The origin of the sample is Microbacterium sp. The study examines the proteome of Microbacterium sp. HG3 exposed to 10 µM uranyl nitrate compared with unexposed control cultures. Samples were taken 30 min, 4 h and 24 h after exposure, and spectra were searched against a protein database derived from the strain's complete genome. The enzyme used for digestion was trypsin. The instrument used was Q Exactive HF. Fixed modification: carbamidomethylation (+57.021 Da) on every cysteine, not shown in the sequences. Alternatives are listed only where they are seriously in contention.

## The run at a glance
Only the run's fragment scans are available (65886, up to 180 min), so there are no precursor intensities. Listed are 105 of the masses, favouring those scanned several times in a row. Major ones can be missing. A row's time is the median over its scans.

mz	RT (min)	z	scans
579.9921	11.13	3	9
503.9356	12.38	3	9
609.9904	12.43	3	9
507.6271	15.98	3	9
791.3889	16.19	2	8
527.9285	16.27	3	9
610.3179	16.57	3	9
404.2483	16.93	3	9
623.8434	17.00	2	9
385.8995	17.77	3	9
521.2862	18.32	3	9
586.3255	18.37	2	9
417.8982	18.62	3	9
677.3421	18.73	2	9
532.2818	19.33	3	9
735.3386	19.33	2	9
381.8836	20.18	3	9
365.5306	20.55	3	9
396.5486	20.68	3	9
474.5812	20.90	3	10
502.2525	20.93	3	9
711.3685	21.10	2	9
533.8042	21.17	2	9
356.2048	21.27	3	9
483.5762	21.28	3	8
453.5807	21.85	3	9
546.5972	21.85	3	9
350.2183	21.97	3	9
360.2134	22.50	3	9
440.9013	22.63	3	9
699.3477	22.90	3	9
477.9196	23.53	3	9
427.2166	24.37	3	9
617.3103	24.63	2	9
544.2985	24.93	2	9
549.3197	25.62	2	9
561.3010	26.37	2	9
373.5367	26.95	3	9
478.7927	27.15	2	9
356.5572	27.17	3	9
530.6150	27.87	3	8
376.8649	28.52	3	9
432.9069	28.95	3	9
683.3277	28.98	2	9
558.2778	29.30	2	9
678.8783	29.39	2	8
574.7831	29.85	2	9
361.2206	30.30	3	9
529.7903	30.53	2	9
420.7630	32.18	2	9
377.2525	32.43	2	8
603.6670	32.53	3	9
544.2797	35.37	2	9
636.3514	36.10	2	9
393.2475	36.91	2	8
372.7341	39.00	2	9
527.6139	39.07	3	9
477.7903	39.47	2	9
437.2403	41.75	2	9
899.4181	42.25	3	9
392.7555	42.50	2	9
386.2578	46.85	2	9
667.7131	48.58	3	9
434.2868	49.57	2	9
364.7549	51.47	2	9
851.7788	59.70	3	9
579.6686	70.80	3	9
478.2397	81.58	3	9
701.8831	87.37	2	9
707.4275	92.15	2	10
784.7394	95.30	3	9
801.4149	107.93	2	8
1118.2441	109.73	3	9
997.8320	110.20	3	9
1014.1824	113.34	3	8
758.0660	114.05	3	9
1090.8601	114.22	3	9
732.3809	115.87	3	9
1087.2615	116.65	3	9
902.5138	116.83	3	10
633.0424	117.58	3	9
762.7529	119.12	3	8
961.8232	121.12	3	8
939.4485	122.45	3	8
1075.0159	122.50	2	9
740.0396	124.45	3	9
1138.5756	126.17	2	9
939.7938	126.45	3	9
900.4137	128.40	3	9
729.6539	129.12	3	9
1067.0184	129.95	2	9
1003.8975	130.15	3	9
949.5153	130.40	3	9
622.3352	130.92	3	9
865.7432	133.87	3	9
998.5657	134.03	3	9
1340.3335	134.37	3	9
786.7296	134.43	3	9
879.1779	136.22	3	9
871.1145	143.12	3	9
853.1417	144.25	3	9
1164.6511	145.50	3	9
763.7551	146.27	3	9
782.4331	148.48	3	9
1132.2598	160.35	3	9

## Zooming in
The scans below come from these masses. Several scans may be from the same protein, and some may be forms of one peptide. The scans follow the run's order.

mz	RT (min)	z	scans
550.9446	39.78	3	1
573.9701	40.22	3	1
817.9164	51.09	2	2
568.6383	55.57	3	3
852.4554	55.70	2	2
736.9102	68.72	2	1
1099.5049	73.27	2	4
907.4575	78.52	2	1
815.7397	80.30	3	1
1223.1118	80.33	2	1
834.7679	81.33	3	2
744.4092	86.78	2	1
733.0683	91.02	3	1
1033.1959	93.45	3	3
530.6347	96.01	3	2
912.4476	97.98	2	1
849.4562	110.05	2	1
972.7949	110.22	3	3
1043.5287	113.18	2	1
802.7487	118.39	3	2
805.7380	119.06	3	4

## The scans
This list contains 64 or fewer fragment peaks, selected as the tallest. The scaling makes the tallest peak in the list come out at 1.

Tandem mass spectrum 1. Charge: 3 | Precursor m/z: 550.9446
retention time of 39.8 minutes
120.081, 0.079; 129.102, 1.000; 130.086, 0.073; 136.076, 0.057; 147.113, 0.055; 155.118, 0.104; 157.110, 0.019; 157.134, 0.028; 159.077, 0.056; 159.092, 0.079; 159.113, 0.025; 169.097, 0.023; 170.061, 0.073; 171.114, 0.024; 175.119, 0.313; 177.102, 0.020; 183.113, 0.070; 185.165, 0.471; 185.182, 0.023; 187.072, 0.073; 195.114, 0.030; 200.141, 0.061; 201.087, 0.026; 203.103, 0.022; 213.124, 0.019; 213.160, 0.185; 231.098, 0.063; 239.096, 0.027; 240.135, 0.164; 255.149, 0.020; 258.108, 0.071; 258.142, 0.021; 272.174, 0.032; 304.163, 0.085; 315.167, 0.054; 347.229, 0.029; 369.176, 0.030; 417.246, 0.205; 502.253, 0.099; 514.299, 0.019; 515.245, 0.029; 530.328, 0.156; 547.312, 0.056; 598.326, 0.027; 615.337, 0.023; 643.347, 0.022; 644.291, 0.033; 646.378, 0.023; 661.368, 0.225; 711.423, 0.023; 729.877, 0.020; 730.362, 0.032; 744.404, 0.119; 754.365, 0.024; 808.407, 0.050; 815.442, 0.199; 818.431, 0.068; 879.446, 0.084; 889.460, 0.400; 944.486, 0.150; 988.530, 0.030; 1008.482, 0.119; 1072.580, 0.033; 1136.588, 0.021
Putative IDs: {"KADAEKEAM[+15.9949]MLLER": "high, 98%"}
From: Amino acid ABC transporter ATP-binding protein (NMQ05_06630, A0ACD4BBJ2, Microbacterium maritypicum)
Peak assignments:
175.119	y1
661.368	y5
417.246	y3
815.442	y7-64
530.328	y4
944.486	y8-64
1008.482	y8
744.404	y6-64
304.163	y2
879.446	y7
258.108	int. ADA
183.113	b2-17
200.141	b2
315.167	b3
808.407	y6
1072.580	y9-64
369.176	b4-17
515.245	b5
754.365	b7-18
643.347	b6
1136.588	y9
157.110	y1-18
Looks chimeric with: IVAGDVAESLK (2+), giving y1 147.113, b2 213.160, y3 347.229, y5 547.312, y6 646.378, y8 818.431, y9 889.460, y10 988.530

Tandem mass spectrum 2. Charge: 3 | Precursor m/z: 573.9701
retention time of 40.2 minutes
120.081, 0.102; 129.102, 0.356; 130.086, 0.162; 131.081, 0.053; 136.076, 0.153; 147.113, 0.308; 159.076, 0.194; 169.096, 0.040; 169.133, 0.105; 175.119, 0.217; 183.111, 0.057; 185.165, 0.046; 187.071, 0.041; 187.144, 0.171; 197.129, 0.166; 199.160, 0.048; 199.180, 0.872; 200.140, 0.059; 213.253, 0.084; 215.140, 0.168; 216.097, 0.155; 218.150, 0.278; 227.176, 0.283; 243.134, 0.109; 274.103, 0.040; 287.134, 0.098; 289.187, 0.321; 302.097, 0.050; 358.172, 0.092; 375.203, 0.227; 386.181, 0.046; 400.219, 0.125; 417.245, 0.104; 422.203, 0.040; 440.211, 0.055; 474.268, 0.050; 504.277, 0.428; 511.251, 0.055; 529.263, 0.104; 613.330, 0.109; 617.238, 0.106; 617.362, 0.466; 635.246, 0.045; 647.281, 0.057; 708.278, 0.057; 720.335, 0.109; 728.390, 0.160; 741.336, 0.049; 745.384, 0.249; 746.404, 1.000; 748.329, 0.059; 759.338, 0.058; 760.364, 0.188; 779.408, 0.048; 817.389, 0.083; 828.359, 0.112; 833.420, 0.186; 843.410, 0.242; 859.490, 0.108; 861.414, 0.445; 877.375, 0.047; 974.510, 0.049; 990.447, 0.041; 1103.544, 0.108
Putative IDs: {"LLDRDM[+15.9949]TIELSQAAK": "high, 99%"}
From: ATP-dependent Clp protease ATP-binding subunit (PWF71_14845, A0AAJ5VA97, Microbacterium maritypicum)
Peak assignments:
746.404	y7
199.180	a2
617.362	y6
861.414	b7
504.277	y5
129.102	y1-18
289.187	y3
147.113	y1
227.176	b2
218.150	y2
843.410	b7-18
760.364	b6
833.420	a7
187.144	int. TI-28
215.140	int. TI
197.129	int. TI-18
130.086	y1-17
728.390	y7-18
216.097	int. SQ
400.219	y4-17
243.134	int. IE
613.330	b5
1103.544	b9
859.490	y8
417.245	y4
287.134	int. SQA
358.172	int. SQAA
200.140	y2-18
422.203	b7-18^2

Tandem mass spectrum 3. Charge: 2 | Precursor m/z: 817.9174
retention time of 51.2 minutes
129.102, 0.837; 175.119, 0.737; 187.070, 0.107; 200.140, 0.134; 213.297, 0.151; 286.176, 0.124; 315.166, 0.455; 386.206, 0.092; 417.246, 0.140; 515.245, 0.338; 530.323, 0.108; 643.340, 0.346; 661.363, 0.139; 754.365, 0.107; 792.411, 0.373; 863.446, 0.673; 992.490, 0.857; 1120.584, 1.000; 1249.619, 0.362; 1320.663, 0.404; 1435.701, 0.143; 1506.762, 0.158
Relative to scan 1, this peptide measures about 15.99 Da lighter. Shared peaks include that scan's b2, b3, b5, b6, y1, y3 and y5. Shifted by that mass: that scan's y6 to 792.411, y7 to 863.446, y8 to 992.490, y9 to 1120.584.
Putative IDs: {"KADAEKEAMMLLER": "high, 99%"}
From: Amino acid ABC transporter ATP-binding protein (NMQ05_06630, A0ACD4BBJ2, Microbacterium maritypicum)
Peak assignments:
1120.584	y9
992.490	y8
175.119	y1
863.446	y7
315.166	b3
1320.663	y11
792.411	y6
1249.619	y10
643.340	b6
515.245	b5
1435.701	y12
417.246	y3
661.363	y5
200.140	b2
754.365	b7-18
187.070	int. AD
386.206	b4

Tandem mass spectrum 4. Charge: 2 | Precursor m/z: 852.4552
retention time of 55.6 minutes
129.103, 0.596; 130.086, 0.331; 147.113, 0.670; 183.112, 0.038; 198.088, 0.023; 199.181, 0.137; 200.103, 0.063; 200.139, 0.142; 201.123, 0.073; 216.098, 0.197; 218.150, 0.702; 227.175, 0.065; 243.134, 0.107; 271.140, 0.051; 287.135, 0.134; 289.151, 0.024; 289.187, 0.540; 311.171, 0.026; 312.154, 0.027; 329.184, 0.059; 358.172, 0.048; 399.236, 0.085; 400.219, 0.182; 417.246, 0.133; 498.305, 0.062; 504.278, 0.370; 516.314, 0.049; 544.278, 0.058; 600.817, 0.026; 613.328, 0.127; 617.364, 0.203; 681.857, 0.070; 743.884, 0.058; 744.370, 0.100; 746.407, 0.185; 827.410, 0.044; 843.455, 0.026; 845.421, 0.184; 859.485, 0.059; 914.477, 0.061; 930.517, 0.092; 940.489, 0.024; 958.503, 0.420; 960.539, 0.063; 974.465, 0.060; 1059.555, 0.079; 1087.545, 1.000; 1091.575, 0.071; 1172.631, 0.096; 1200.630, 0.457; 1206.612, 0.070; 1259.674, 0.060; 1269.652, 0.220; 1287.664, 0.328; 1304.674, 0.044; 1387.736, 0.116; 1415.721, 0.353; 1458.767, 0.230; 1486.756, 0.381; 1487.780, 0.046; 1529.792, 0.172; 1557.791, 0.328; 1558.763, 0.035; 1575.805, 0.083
Compared with scan 2, this peptide measures about 15.99 Da lighter. Recurring here: scan 2's y1, y2, y3, y4, y5, y6, y7 and y8. Moved by the same mass: that scan's b6 to 744.370, b7 to 845.421, b9 to 1087.545.
Putative IDs: {"LLDRDMTIELSQAAK": "high, 99%"}
From: ATP-dependent Clp protease ATP-binding subunit (PWF71_14845, A0AAJ5VA97, Microbacterium maritypicum)
Peak assignments:
1087.545	b9
218.150	y2
147.113	y1
129.103	y1-18
289.187	y3
1200.630	b10
958.503	b8
1486.756	b13
504.278	y5
1415.721	b12
130.086	y1-17
1557.791	b14
1287.664	b11
1458.767	a13
1269.652	b11-18
617.364	y6
216.098	int. SQ
746.407	y7
845.421	b7
400.219	y4-17
1529.792	a14
200.139	y2-18
199.181	a2
287.135	int. SQA
417.246	y4
613.328	b5
243.134	int. IE
744.370	b6
1172.631	a10
399.236	y4-18
1059.555	a9
201.123	y2-17
1091.575	y10
1206.612	y11
681.857	y12^2
227.175	b2
960.539	y9
200.103	int. QA
498.305	b4
1259.674	a11
859.485	y8
329.184	int. LSQ
743.884	b13^2
544.278	b9^2
271.140	int. QAA
358.172	int. SQAA
827.410	b7-18
600.817	b10^2
843.455	p-18^2
311.171	int. LSQ-18
940.489	b8-18
198.088	int. SQ-18

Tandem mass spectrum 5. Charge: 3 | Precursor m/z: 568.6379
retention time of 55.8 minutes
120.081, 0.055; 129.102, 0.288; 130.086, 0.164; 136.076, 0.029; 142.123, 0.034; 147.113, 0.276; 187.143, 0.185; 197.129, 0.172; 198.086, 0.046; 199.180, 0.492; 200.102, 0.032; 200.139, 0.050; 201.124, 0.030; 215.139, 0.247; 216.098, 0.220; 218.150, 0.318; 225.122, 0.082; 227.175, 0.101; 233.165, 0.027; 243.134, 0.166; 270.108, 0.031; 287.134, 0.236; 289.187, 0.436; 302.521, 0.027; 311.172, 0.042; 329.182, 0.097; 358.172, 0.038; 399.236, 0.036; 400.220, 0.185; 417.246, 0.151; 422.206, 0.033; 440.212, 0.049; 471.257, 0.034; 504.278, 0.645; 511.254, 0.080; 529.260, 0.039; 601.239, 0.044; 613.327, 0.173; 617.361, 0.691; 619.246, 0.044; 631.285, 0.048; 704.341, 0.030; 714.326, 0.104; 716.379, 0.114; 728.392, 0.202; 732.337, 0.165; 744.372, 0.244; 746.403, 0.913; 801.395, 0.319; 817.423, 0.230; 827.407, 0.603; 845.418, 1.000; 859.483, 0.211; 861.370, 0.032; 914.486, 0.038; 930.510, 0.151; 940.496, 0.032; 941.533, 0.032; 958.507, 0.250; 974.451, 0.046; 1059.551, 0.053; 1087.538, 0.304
Same neutral mass as scan 4, at another charge and at about the same time. Shared peaks include that scan's y1, y2, y3, y4, y5, y6, y7 and y8.
Putative IDs: {"LLDRDMTIELSQAAK": "high, 99%"}
From: ATP-dependent Clp protease ATP-binding subunit (PWF71_14845, A0AAJ5VA97, Microbacterium maritypicum)
Peak assignments:
845.418	b7
746.403	y7
617.361	y6
504.278	y5
827.407	b7-18
199.180	a2
289.187	y3
218.150	y2
1087.538	b9
129.102	y1-18
147.113	y1
958.507	b8
215.139	int. TI
744.372	b6
287.134	int. SQA
817.423	a7
216.098	int. SQ
859.483	y8
728.392	y7-18
400.220	y4-17
187.143	int. TI-28
613.327	b5
197.129	int. TI-18
243.134	int. IE
130.086	y1-17
930.510	a8
417.246	y4
716.379	a6
227.175	b2
329.182	int. LSQ
225.122	int. IE-18
1059.551	a9
200.139	y2-18
198.086	int. SQ-18
311.172	int. LSQ-18
358.172	int. SQAA
399.236	y4-18
200.102	int. QA
940.496	b8-18
201.124	y2-17

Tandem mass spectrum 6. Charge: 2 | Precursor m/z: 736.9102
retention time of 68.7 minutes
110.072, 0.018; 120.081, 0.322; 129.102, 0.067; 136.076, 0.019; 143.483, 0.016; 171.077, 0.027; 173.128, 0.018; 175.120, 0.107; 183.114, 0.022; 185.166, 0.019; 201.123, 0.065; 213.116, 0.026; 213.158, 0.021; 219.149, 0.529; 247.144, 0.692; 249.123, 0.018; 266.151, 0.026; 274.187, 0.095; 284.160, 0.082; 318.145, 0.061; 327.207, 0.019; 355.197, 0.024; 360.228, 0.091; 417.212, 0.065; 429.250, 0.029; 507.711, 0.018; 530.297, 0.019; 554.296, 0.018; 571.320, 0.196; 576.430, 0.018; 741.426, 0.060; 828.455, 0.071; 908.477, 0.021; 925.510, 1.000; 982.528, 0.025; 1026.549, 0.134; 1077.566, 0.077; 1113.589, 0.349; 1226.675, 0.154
Putative IDs: {"FVISTPSGLPAEVR": "high, 99%"}
Peak assignments:
925.510	y9
247.144	b2
219.149	a2
1113.589	y11
120.081	imm(F)
571.320	y5
1226.675	y12
1026.549	y10
175.120	y1
274.187	y2
360.228	b3
828.455	y8
201.123	int. IS
741.426	y7
429.250	b4-18
355.197	int. PSGL
183.114	int. IS-18
213.158	int. VI
908.477	y9-17
530.297	b5-18
185.166	int. VI-28
554.296	y5-17
173.128	int. IS-28

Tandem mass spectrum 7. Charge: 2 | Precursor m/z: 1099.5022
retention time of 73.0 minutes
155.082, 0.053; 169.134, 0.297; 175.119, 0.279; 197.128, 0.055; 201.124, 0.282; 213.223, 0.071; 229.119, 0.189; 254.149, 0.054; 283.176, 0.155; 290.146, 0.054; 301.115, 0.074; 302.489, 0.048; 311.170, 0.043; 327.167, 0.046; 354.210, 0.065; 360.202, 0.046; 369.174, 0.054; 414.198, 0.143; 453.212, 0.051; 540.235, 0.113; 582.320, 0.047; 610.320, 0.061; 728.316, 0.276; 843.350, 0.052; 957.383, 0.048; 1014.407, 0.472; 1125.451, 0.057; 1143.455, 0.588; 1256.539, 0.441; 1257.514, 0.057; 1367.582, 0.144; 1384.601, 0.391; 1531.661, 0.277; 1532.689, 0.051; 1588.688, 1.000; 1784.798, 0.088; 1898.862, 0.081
Putative IDs: {"DIAGGPVGFQIEGNDSTSYDR": "high, 99%"}
From: ATP-dependent Clp protease ATP-binding subunit (PWF71_14845, A0AAJ5VA97, Microbacterium maritypicum)
Peak assignments:
1588.688	y14
1143.455	y10
1014.407	y9
1256.539	y11
1384.601	y12
169.134	int. PV-28
201.124	a2
175.119	y1
1531.661	y13
728.316	y6
229.119	b2
1367.582	y12-17
414.198	b5
540.235	y4
1784.798	y16
1898.862	y18
301.115	int. EGN
610.320	b7
1125.451	y10-18
197.128	int. PV
254.149	int. GPV
290.146	y2
155.082	int. GP
843.350	y7
453.212	y3
957.383	y8
582.320	a7
311.170	int. GGPV

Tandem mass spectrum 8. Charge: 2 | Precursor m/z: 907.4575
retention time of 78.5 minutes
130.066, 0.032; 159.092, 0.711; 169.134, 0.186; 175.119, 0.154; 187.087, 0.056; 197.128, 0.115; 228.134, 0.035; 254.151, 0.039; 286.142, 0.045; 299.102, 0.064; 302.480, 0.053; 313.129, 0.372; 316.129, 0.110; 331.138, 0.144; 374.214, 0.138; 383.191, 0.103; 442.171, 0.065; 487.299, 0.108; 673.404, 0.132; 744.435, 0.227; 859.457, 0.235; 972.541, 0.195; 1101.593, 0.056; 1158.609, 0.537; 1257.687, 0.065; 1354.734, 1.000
Putative IDs: {"GSWEPVGELDASVIAQR": "high, 99%"}
Peak assignments:
1354.734	y13
159.092	imm(W)
1158.609	y11
313.129	b3-18
859.457	y8
744.435	y7
972.541	y9
169.134	int. PV-28
175.119	y1
331.138	b3
374.214	y3
673.404	y6
197.128	int. PV
316.129	int. WE
487.299	y4
383.191	int. EPVG
442.171	b4-18
1257.687	y12
1101.593	y10
254.151	int. PVG

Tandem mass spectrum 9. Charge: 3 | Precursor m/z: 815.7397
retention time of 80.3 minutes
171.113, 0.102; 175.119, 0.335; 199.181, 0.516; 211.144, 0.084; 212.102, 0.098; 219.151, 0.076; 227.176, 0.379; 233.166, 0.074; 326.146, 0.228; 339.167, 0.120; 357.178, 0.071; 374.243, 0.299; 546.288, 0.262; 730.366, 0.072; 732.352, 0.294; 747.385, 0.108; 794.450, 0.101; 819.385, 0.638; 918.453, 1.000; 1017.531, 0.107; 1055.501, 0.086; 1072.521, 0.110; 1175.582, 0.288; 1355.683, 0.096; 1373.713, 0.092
Putative IDs: {"LIFVCNPNNPTGTVVSADELER": "high, 99%"}
Peak assignments:
918.453	y8
819.385	y7
199.181	a2
227.176	b2
175.119	y1
374.243	b3
732.352	y6
1175.582	y11
546.288	y4
326.146	int. NPN
1072.521	b9
747.385	b6
1017.531	y9
212.102	int. NP
1355.683	y13-18
1055.501	b9-17
730.366	b6-17
357.178	int. PTGT

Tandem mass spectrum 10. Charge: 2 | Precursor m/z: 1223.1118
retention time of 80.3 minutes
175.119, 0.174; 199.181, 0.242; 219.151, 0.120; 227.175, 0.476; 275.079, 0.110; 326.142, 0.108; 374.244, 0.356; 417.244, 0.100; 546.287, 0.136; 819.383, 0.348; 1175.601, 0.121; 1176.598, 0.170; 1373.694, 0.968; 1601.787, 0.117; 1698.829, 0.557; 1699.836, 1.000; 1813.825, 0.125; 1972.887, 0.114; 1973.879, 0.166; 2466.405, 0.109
The same neutral mass as scan 9, in a different charge state and at about the same time. Shared peaks include that scan's b2, b3, y1, y4, y7 and y11.
Putative IDs: {"LIFVCNPNNPTGTVVSADELER": "high, 99%"}
Peak assignments:
1699.836	y16 isotope
1373.694	y13
1698.829	y16
227.175	b2
374.244	b3
819.383	y7
199.181	a2
175.119	y1
1176.598	y11 isotope
1973.879	y18 isotope
546.287	y4
1175.601	y11
1601.787	y15
1972.887	y18
275.079	int. CN
417.244	y3

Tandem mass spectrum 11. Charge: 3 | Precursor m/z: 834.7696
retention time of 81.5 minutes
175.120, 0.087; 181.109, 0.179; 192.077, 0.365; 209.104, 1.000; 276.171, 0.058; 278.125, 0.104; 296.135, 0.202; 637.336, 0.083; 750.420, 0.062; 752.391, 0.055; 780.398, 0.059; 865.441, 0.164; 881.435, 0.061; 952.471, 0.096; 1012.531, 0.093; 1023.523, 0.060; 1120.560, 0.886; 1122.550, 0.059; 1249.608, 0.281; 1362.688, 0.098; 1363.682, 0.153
Putative IDs: {"AHSVELLDFKLEPAAEEYLATR": "high, 99%"}
Peak assignments:
209.104	b2
1120.560	y10
1249.608	y11
296.135	b3
181.109	a2
865.441	b8
1363.682	y12 isotope
278.125	b3-18
1362.688	y12
952.471	y8
175.120	y1
637.336	b6
750.420	b7
881.435	y7
1023.523	y9
276.171	y2
752.391	y6

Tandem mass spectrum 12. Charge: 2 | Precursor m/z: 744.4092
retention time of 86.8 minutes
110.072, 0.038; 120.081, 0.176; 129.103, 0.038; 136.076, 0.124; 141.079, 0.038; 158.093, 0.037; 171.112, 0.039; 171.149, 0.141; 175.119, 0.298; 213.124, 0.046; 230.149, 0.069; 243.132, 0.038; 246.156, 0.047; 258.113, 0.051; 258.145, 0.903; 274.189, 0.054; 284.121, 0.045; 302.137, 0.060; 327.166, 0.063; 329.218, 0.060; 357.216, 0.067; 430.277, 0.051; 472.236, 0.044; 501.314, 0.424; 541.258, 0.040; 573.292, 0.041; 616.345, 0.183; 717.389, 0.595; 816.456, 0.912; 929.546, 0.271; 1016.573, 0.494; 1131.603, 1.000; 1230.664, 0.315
Putative IDs: {"SGIVDSLVTDAALAR": "high, 99%"}
Peak assignments:
1131.603	y11
816.456	y8
258.145	b3
717.389	y7
1016.573	y10
501.314	y5
1230.664	y12
175.119	y1
929.546	y9
616.345	y6
230.149	a3
357.216	b4
329.218	a4
430.277	y4
246.156	y2
472.236	b5
541.258	b6-18
171.112	int. GI
158.093	y1-17

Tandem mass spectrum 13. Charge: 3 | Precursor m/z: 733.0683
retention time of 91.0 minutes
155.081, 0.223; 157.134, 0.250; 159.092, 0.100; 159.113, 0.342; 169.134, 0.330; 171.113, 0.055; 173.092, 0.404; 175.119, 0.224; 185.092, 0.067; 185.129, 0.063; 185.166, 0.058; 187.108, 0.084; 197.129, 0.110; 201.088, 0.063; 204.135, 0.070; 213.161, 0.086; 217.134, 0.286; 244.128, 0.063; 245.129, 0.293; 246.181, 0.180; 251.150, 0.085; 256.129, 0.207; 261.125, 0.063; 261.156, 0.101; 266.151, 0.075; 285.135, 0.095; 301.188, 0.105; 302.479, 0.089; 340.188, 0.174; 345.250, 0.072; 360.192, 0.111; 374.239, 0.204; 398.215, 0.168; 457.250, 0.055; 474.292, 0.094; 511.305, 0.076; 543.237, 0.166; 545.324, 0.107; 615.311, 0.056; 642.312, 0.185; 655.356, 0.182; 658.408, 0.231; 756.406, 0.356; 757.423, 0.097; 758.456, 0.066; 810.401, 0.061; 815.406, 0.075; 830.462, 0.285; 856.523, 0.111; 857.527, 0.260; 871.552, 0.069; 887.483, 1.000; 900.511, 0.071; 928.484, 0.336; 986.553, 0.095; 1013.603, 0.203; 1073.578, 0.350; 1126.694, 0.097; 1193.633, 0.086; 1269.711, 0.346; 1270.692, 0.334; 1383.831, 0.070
Putative IDs: {"ATTGSLFHLPVSVGGDLAEVVK": "high, 99%"}
Peak assignments:
887.483	y9
173.092	b2
1073.578	y11
1269.711	y13
159.113	int. VS-28
928.484	b9
169.134	int. PV-28
830.462	y8
157.134	int. LA-28
658.408	y6
155.081	b2-18
256.129	b3-18
246.181	y2
197.129	int. PV
545.324	y5
986.553	y10
285.135	int. FH
474.292	y4
1193.633	b12-18
251.150	int. HL
187.108	int. VS
511.305	int. LFHL
815.406	b8
345.250	y3
201.088	int. AE
244.128	int. SVG
185.129	int. LA

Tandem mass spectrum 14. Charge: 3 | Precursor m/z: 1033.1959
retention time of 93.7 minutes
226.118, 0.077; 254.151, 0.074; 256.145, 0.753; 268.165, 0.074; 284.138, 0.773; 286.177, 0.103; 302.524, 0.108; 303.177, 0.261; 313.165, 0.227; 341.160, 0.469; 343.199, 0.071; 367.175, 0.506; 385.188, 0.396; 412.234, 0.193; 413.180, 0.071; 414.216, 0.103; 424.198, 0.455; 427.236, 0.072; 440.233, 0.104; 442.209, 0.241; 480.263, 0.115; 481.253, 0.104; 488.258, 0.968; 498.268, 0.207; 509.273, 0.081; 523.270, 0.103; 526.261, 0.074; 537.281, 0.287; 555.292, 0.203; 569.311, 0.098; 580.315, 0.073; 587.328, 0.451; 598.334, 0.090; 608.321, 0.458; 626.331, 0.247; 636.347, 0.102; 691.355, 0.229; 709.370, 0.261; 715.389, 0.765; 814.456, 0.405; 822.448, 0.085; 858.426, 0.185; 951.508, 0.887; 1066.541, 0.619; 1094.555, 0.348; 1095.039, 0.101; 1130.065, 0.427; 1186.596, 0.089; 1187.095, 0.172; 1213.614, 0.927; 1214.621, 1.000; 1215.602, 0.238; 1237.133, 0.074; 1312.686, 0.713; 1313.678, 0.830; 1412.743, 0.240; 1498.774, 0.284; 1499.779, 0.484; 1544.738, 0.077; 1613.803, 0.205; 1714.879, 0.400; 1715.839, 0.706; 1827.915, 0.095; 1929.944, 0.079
Putative IDs: {"SVVGPWTLAGGGSTITDSVVFDHVQVGQGAR": "high, 99%"}
Peak assignments:
1214.621	y11 isotope
488.258	y5
1213.614	y11
951.508	y9
284.138	int. PW
715.389	y7
256.145	int. PW-28
1312.686	y12
1066.541	y10
367.175	int. PWT-18
1499.779	y14 isotope
341.160	int. GPW
608.321	b6-18
587.328	y6
814.456	y8
1714.879	y16
385.188	int. PWT
1498.774	y14
709.370	b7-18
303.177	y3
626.331	b6
442.209	int. GPWT
1613.803	y15
440.233	int. VGPW
414.216	y4-17
286.177	b3
569.311	int. PWTLA
1827.915	y17
598.334	a6
822.448	b8-18
268.165	b3-18
254.151	int. VGP
343.199	b4

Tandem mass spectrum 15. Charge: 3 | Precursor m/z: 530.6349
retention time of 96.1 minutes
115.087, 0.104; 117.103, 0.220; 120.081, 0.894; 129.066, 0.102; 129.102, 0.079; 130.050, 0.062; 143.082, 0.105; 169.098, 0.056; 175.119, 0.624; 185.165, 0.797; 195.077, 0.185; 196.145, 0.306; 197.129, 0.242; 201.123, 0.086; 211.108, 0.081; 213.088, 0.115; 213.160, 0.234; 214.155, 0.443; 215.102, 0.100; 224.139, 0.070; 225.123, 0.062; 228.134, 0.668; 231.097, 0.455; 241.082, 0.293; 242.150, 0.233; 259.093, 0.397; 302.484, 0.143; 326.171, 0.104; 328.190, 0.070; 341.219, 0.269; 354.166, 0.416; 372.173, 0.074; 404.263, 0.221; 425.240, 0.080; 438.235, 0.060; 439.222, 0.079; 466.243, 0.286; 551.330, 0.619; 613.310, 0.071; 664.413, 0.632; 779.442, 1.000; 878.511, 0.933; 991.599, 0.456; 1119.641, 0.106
Putative IDs: {"EELVQIVDLFTKR": "high, 99%"}
From: ATP-dependent Clp protease ATP-binding subunit (PWF71_14845, A0AAJ5VA97, Microbacterium maritypicum)
Peak assignments:
779.442	y6
878.511	y7
120.081	imm(F)
185.165	int. LV-28
228.134	int. VQ
664.413	y5
175.119	y1
551.330	y4
991.599	y8
231.097	a2
214.155	int. QI-28
354.166	b3-18
259.093	b2
241.082	b2-18
341.219	int. LVQ
213.160	int. LV
242.150	int. QI
404.263	y3
215.102	int. VD
372.173	b3

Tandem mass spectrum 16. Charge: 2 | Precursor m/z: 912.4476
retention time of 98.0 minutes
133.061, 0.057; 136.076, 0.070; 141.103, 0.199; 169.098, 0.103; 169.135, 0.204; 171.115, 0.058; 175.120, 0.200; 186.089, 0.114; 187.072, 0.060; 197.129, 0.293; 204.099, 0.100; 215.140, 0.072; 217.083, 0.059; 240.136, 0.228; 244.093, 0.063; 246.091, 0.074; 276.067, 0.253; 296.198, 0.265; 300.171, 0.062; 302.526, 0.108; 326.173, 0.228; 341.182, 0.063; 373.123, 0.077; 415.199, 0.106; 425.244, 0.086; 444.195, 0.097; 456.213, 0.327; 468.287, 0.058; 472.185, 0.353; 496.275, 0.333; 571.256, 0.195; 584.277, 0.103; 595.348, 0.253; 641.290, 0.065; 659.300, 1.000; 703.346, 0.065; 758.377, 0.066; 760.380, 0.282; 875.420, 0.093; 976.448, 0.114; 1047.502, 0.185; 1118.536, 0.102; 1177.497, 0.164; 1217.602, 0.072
Putative IDs: {"DCPVVPIDVAVPAATDQG": "fairly high, 90%"}
Peak assignments:
659.300	y7
472.185	b4
496.275	int. PIDVA
456.213	int. PAATD
296.198	int. PVV
595.348	int. PIDVAV
276.067	b2
240.136	int. PAA
326.173	int. PID
571.256	b5
186.089	y2-18
204.099	y2
444.195	a4
425.244	int. VPID
373.123	b3
758.377	y8
641.290	y7-18
341.182	int. PAAT
187.072	y2-17

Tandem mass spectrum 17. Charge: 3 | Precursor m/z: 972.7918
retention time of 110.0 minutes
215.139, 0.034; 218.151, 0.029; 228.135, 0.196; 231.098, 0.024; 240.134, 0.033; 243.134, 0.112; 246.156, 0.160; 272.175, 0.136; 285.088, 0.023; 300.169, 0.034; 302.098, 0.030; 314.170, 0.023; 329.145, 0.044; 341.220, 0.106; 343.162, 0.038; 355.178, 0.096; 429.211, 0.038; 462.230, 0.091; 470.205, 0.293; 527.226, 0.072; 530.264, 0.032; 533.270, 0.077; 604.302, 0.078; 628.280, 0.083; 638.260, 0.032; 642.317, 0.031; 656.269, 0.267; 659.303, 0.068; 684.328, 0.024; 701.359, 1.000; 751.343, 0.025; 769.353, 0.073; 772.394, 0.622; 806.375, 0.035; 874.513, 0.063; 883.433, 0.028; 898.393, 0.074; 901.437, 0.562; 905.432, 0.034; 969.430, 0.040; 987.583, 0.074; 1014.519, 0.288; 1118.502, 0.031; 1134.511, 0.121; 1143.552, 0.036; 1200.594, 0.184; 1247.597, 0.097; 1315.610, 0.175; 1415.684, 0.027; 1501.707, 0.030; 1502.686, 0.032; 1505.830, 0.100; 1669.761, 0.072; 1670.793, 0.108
Putative IDs: {"WIETEFVNDIPAWDGELEAPAASEAR": "high, 99%"}
Peak assignments:
701.359	y7
772.394	y8
901.437	y9
470.205	int. PAWD
1014.519	y10
656.269	int. PAWDGE
1200.594	y12
1315.610	y13
246.156	y2
272.175	a2
1134.511	b9
243.134	int. IE
1247.597	b10
355.178	int. PAW
462.230	y4
604.302	y6
533.270	y5
1669.761	y16
527.226	int. PAWDG
659.303	b5
329.145	int. VND
343.162	int. NDI
429.211	b3
1143.552	y11
806.375	b6
905.432	b7
300.169	b2
215.139	int. IE-28
240.134	int. APA
530.264	b4
302.098	int. DGE
1501.707	y14
883.433	y9-18
1415.684	b12
751.343	y14^2
684.328	y7-17
231.098	int. ET
314.170	int. LEA

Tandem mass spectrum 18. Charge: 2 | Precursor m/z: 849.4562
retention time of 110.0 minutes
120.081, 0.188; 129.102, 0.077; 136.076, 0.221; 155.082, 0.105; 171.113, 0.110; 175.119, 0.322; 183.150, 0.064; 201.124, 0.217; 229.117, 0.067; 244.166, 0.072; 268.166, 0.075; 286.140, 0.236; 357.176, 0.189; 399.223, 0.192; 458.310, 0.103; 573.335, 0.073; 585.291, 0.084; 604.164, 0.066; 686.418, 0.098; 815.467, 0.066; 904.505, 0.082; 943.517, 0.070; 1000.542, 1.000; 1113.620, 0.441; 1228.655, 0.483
Putative IDs: {"ADLGLDIGQEIDAVIR": "high, 99%"}
Peak assignments:
1000.542	y9
1228.655	y11
1113.620	y10
175.119	y1
286.140	int. DLG
201.124	int. DL-28
399.223	int. DLGL
357.176	b4
171.113	int. LG
458.310	y4
686.418	y6
585.291	b6
573.335	y5
943.517	y8
229.117	int. DL
815.467	y7

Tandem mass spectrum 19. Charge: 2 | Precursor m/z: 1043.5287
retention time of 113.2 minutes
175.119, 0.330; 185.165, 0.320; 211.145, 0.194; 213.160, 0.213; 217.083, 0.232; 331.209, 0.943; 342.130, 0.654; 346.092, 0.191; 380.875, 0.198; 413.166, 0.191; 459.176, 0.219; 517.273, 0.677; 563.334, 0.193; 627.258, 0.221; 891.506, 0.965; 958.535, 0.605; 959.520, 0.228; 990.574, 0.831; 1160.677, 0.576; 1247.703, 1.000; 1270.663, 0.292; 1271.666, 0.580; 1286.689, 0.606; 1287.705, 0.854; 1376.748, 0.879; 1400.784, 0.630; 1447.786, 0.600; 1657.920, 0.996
Putative IDs: {"DASPEDALTQVQTLVADGVR isolated at M+1": "medium, 65%", "DASPEDALTQ[+0.9840]VQTLVADGVR": "very low, 15%", "DASPEDALTQVQ[+0.9840]TLVADGVR": "very low, 5%"}
A deamidated peptide is hard to tell from a heavier isotope of the unmodified one.
Peak assignments (top candidate):
331.209	y3
517.273	y5
342.130	int. PED
1286.689	y12
958.535	y9
175.119	y1
413.166	int. PEDA

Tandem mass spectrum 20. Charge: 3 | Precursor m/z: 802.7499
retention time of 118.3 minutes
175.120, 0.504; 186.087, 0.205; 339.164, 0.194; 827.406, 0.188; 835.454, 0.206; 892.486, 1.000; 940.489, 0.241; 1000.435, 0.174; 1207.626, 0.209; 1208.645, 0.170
Putative IDs: {"NADALRDAISTADSIGFELSALR": "fairly high, 90%"}
Peak assignments:
892.486	y8
175.120	y1
940.489	b9
1207.626	y11
835.454	y7
186.087	b2
827.406	b8

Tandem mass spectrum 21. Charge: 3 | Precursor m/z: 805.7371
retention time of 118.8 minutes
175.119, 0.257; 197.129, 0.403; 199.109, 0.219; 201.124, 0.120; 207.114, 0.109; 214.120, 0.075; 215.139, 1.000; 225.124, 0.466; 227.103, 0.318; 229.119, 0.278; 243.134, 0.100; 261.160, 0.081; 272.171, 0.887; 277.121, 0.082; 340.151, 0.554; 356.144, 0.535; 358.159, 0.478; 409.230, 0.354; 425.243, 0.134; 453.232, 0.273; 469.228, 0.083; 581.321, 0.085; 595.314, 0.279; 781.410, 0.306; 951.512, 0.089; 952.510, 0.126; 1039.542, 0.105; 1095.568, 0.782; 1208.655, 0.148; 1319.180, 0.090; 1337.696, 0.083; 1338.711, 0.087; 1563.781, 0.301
Putative IDs: {"ELDLFSFPEEIGSGLSVWHPR": "high, 99%"}
Peak assignments:
215.139	a2
272.171	y2
1095.568	y10
340.151	b3-18
356.144	int. PEE
358.159	b3
225.124	b2-18
409.230	y3
227.103	int. PE
781.410	y6
1563.781	y14
595.314	y4
229.119	int. LD
453.232	b4-18
175.119	y1
199.109	int. PE-28
1208.655	y11
201.124	int. LS
243.134	b2
951.512	y8
1338.711	y12 isotope
1337.696	y12
469.228	int. PEEI
261.160	int. LF

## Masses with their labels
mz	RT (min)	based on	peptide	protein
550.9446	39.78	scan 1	KADAEKEAM[+15.9949]MLLER	Amino acid ABC transporter ATP-binding protein (A0ACD4BBJ2)
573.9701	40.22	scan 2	LLDRDM[+15.9949]TIELSQAAK	ATP-dependent Clp protease ATP-binding subunit (A0AAJ5VA97)
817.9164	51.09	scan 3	KADAEKEAMMLLER	Amino acid ABC transporter ATP-binding protein (A0ACD4BBJ2)
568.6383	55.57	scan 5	LLDRDMTIELSQAAK	ATP-dependent Clp protease ATP-binding subunit (A0AAJ5VA97)
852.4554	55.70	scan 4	LLDRDMTIELSQAAK	ATP-dependent Clp protease ATP-binding subunit (A0AAJ5VA97)
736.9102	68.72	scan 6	FVISTPSGLPAEVR	-
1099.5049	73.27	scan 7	DIAGGPVGFQIEGNDSTSYDR	ATP-dependent Clp protease ATP-binding subunit (A0AAJ5VA97)
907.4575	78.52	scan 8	GSWEPVGELDASVIAQR	-
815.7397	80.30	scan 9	LIFVCNPNNPTGTVVSADELER	-
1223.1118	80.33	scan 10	LIFVCNPNNPTGTVVSADELER	-
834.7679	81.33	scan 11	AHSVELLDFKLEPAAEEYLATR	-
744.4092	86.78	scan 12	SGIVDSLVTDAALAR	-
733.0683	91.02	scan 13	ATTGSLFHLPVSVGGDLAEVVK	-
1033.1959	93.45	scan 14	SVVGPWTLAGGGSTITDSVVFDHVQVGQGAR	-
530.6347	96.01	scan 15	EELVQIVDLFTKR	ATP-dependent Clp protease ATP-binding subunit (A0AAJ5VA97)
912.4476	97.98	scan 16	DCPVVPIDVAVPAATDQG	-
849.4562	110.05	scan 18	ADLGLDIGQEIDAVIR	-
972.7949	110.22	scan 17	WIETEFVNDIPAWDGELEAPAASEAR	-
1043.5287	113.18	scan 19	DASPEDALTQVQTLVADGVR isolated at M+1 (uncertain)	-
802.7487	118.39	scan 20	NADALRDAISTADSIGFELSALR	-
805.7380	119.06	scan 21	ELDLFSFPEEIGSGLSVWHPR	-

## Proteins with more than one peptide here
- Scans 2, 4, 5, 7 and 15: 3 peptides of ATP-dependent Clp protease ATP-binding subunit (PWF71_14845, A0AAJ5VA97, Microbacterium maritypicum). These scans cover residues 672-692, 725-737 and 742-756 of its 844 residues.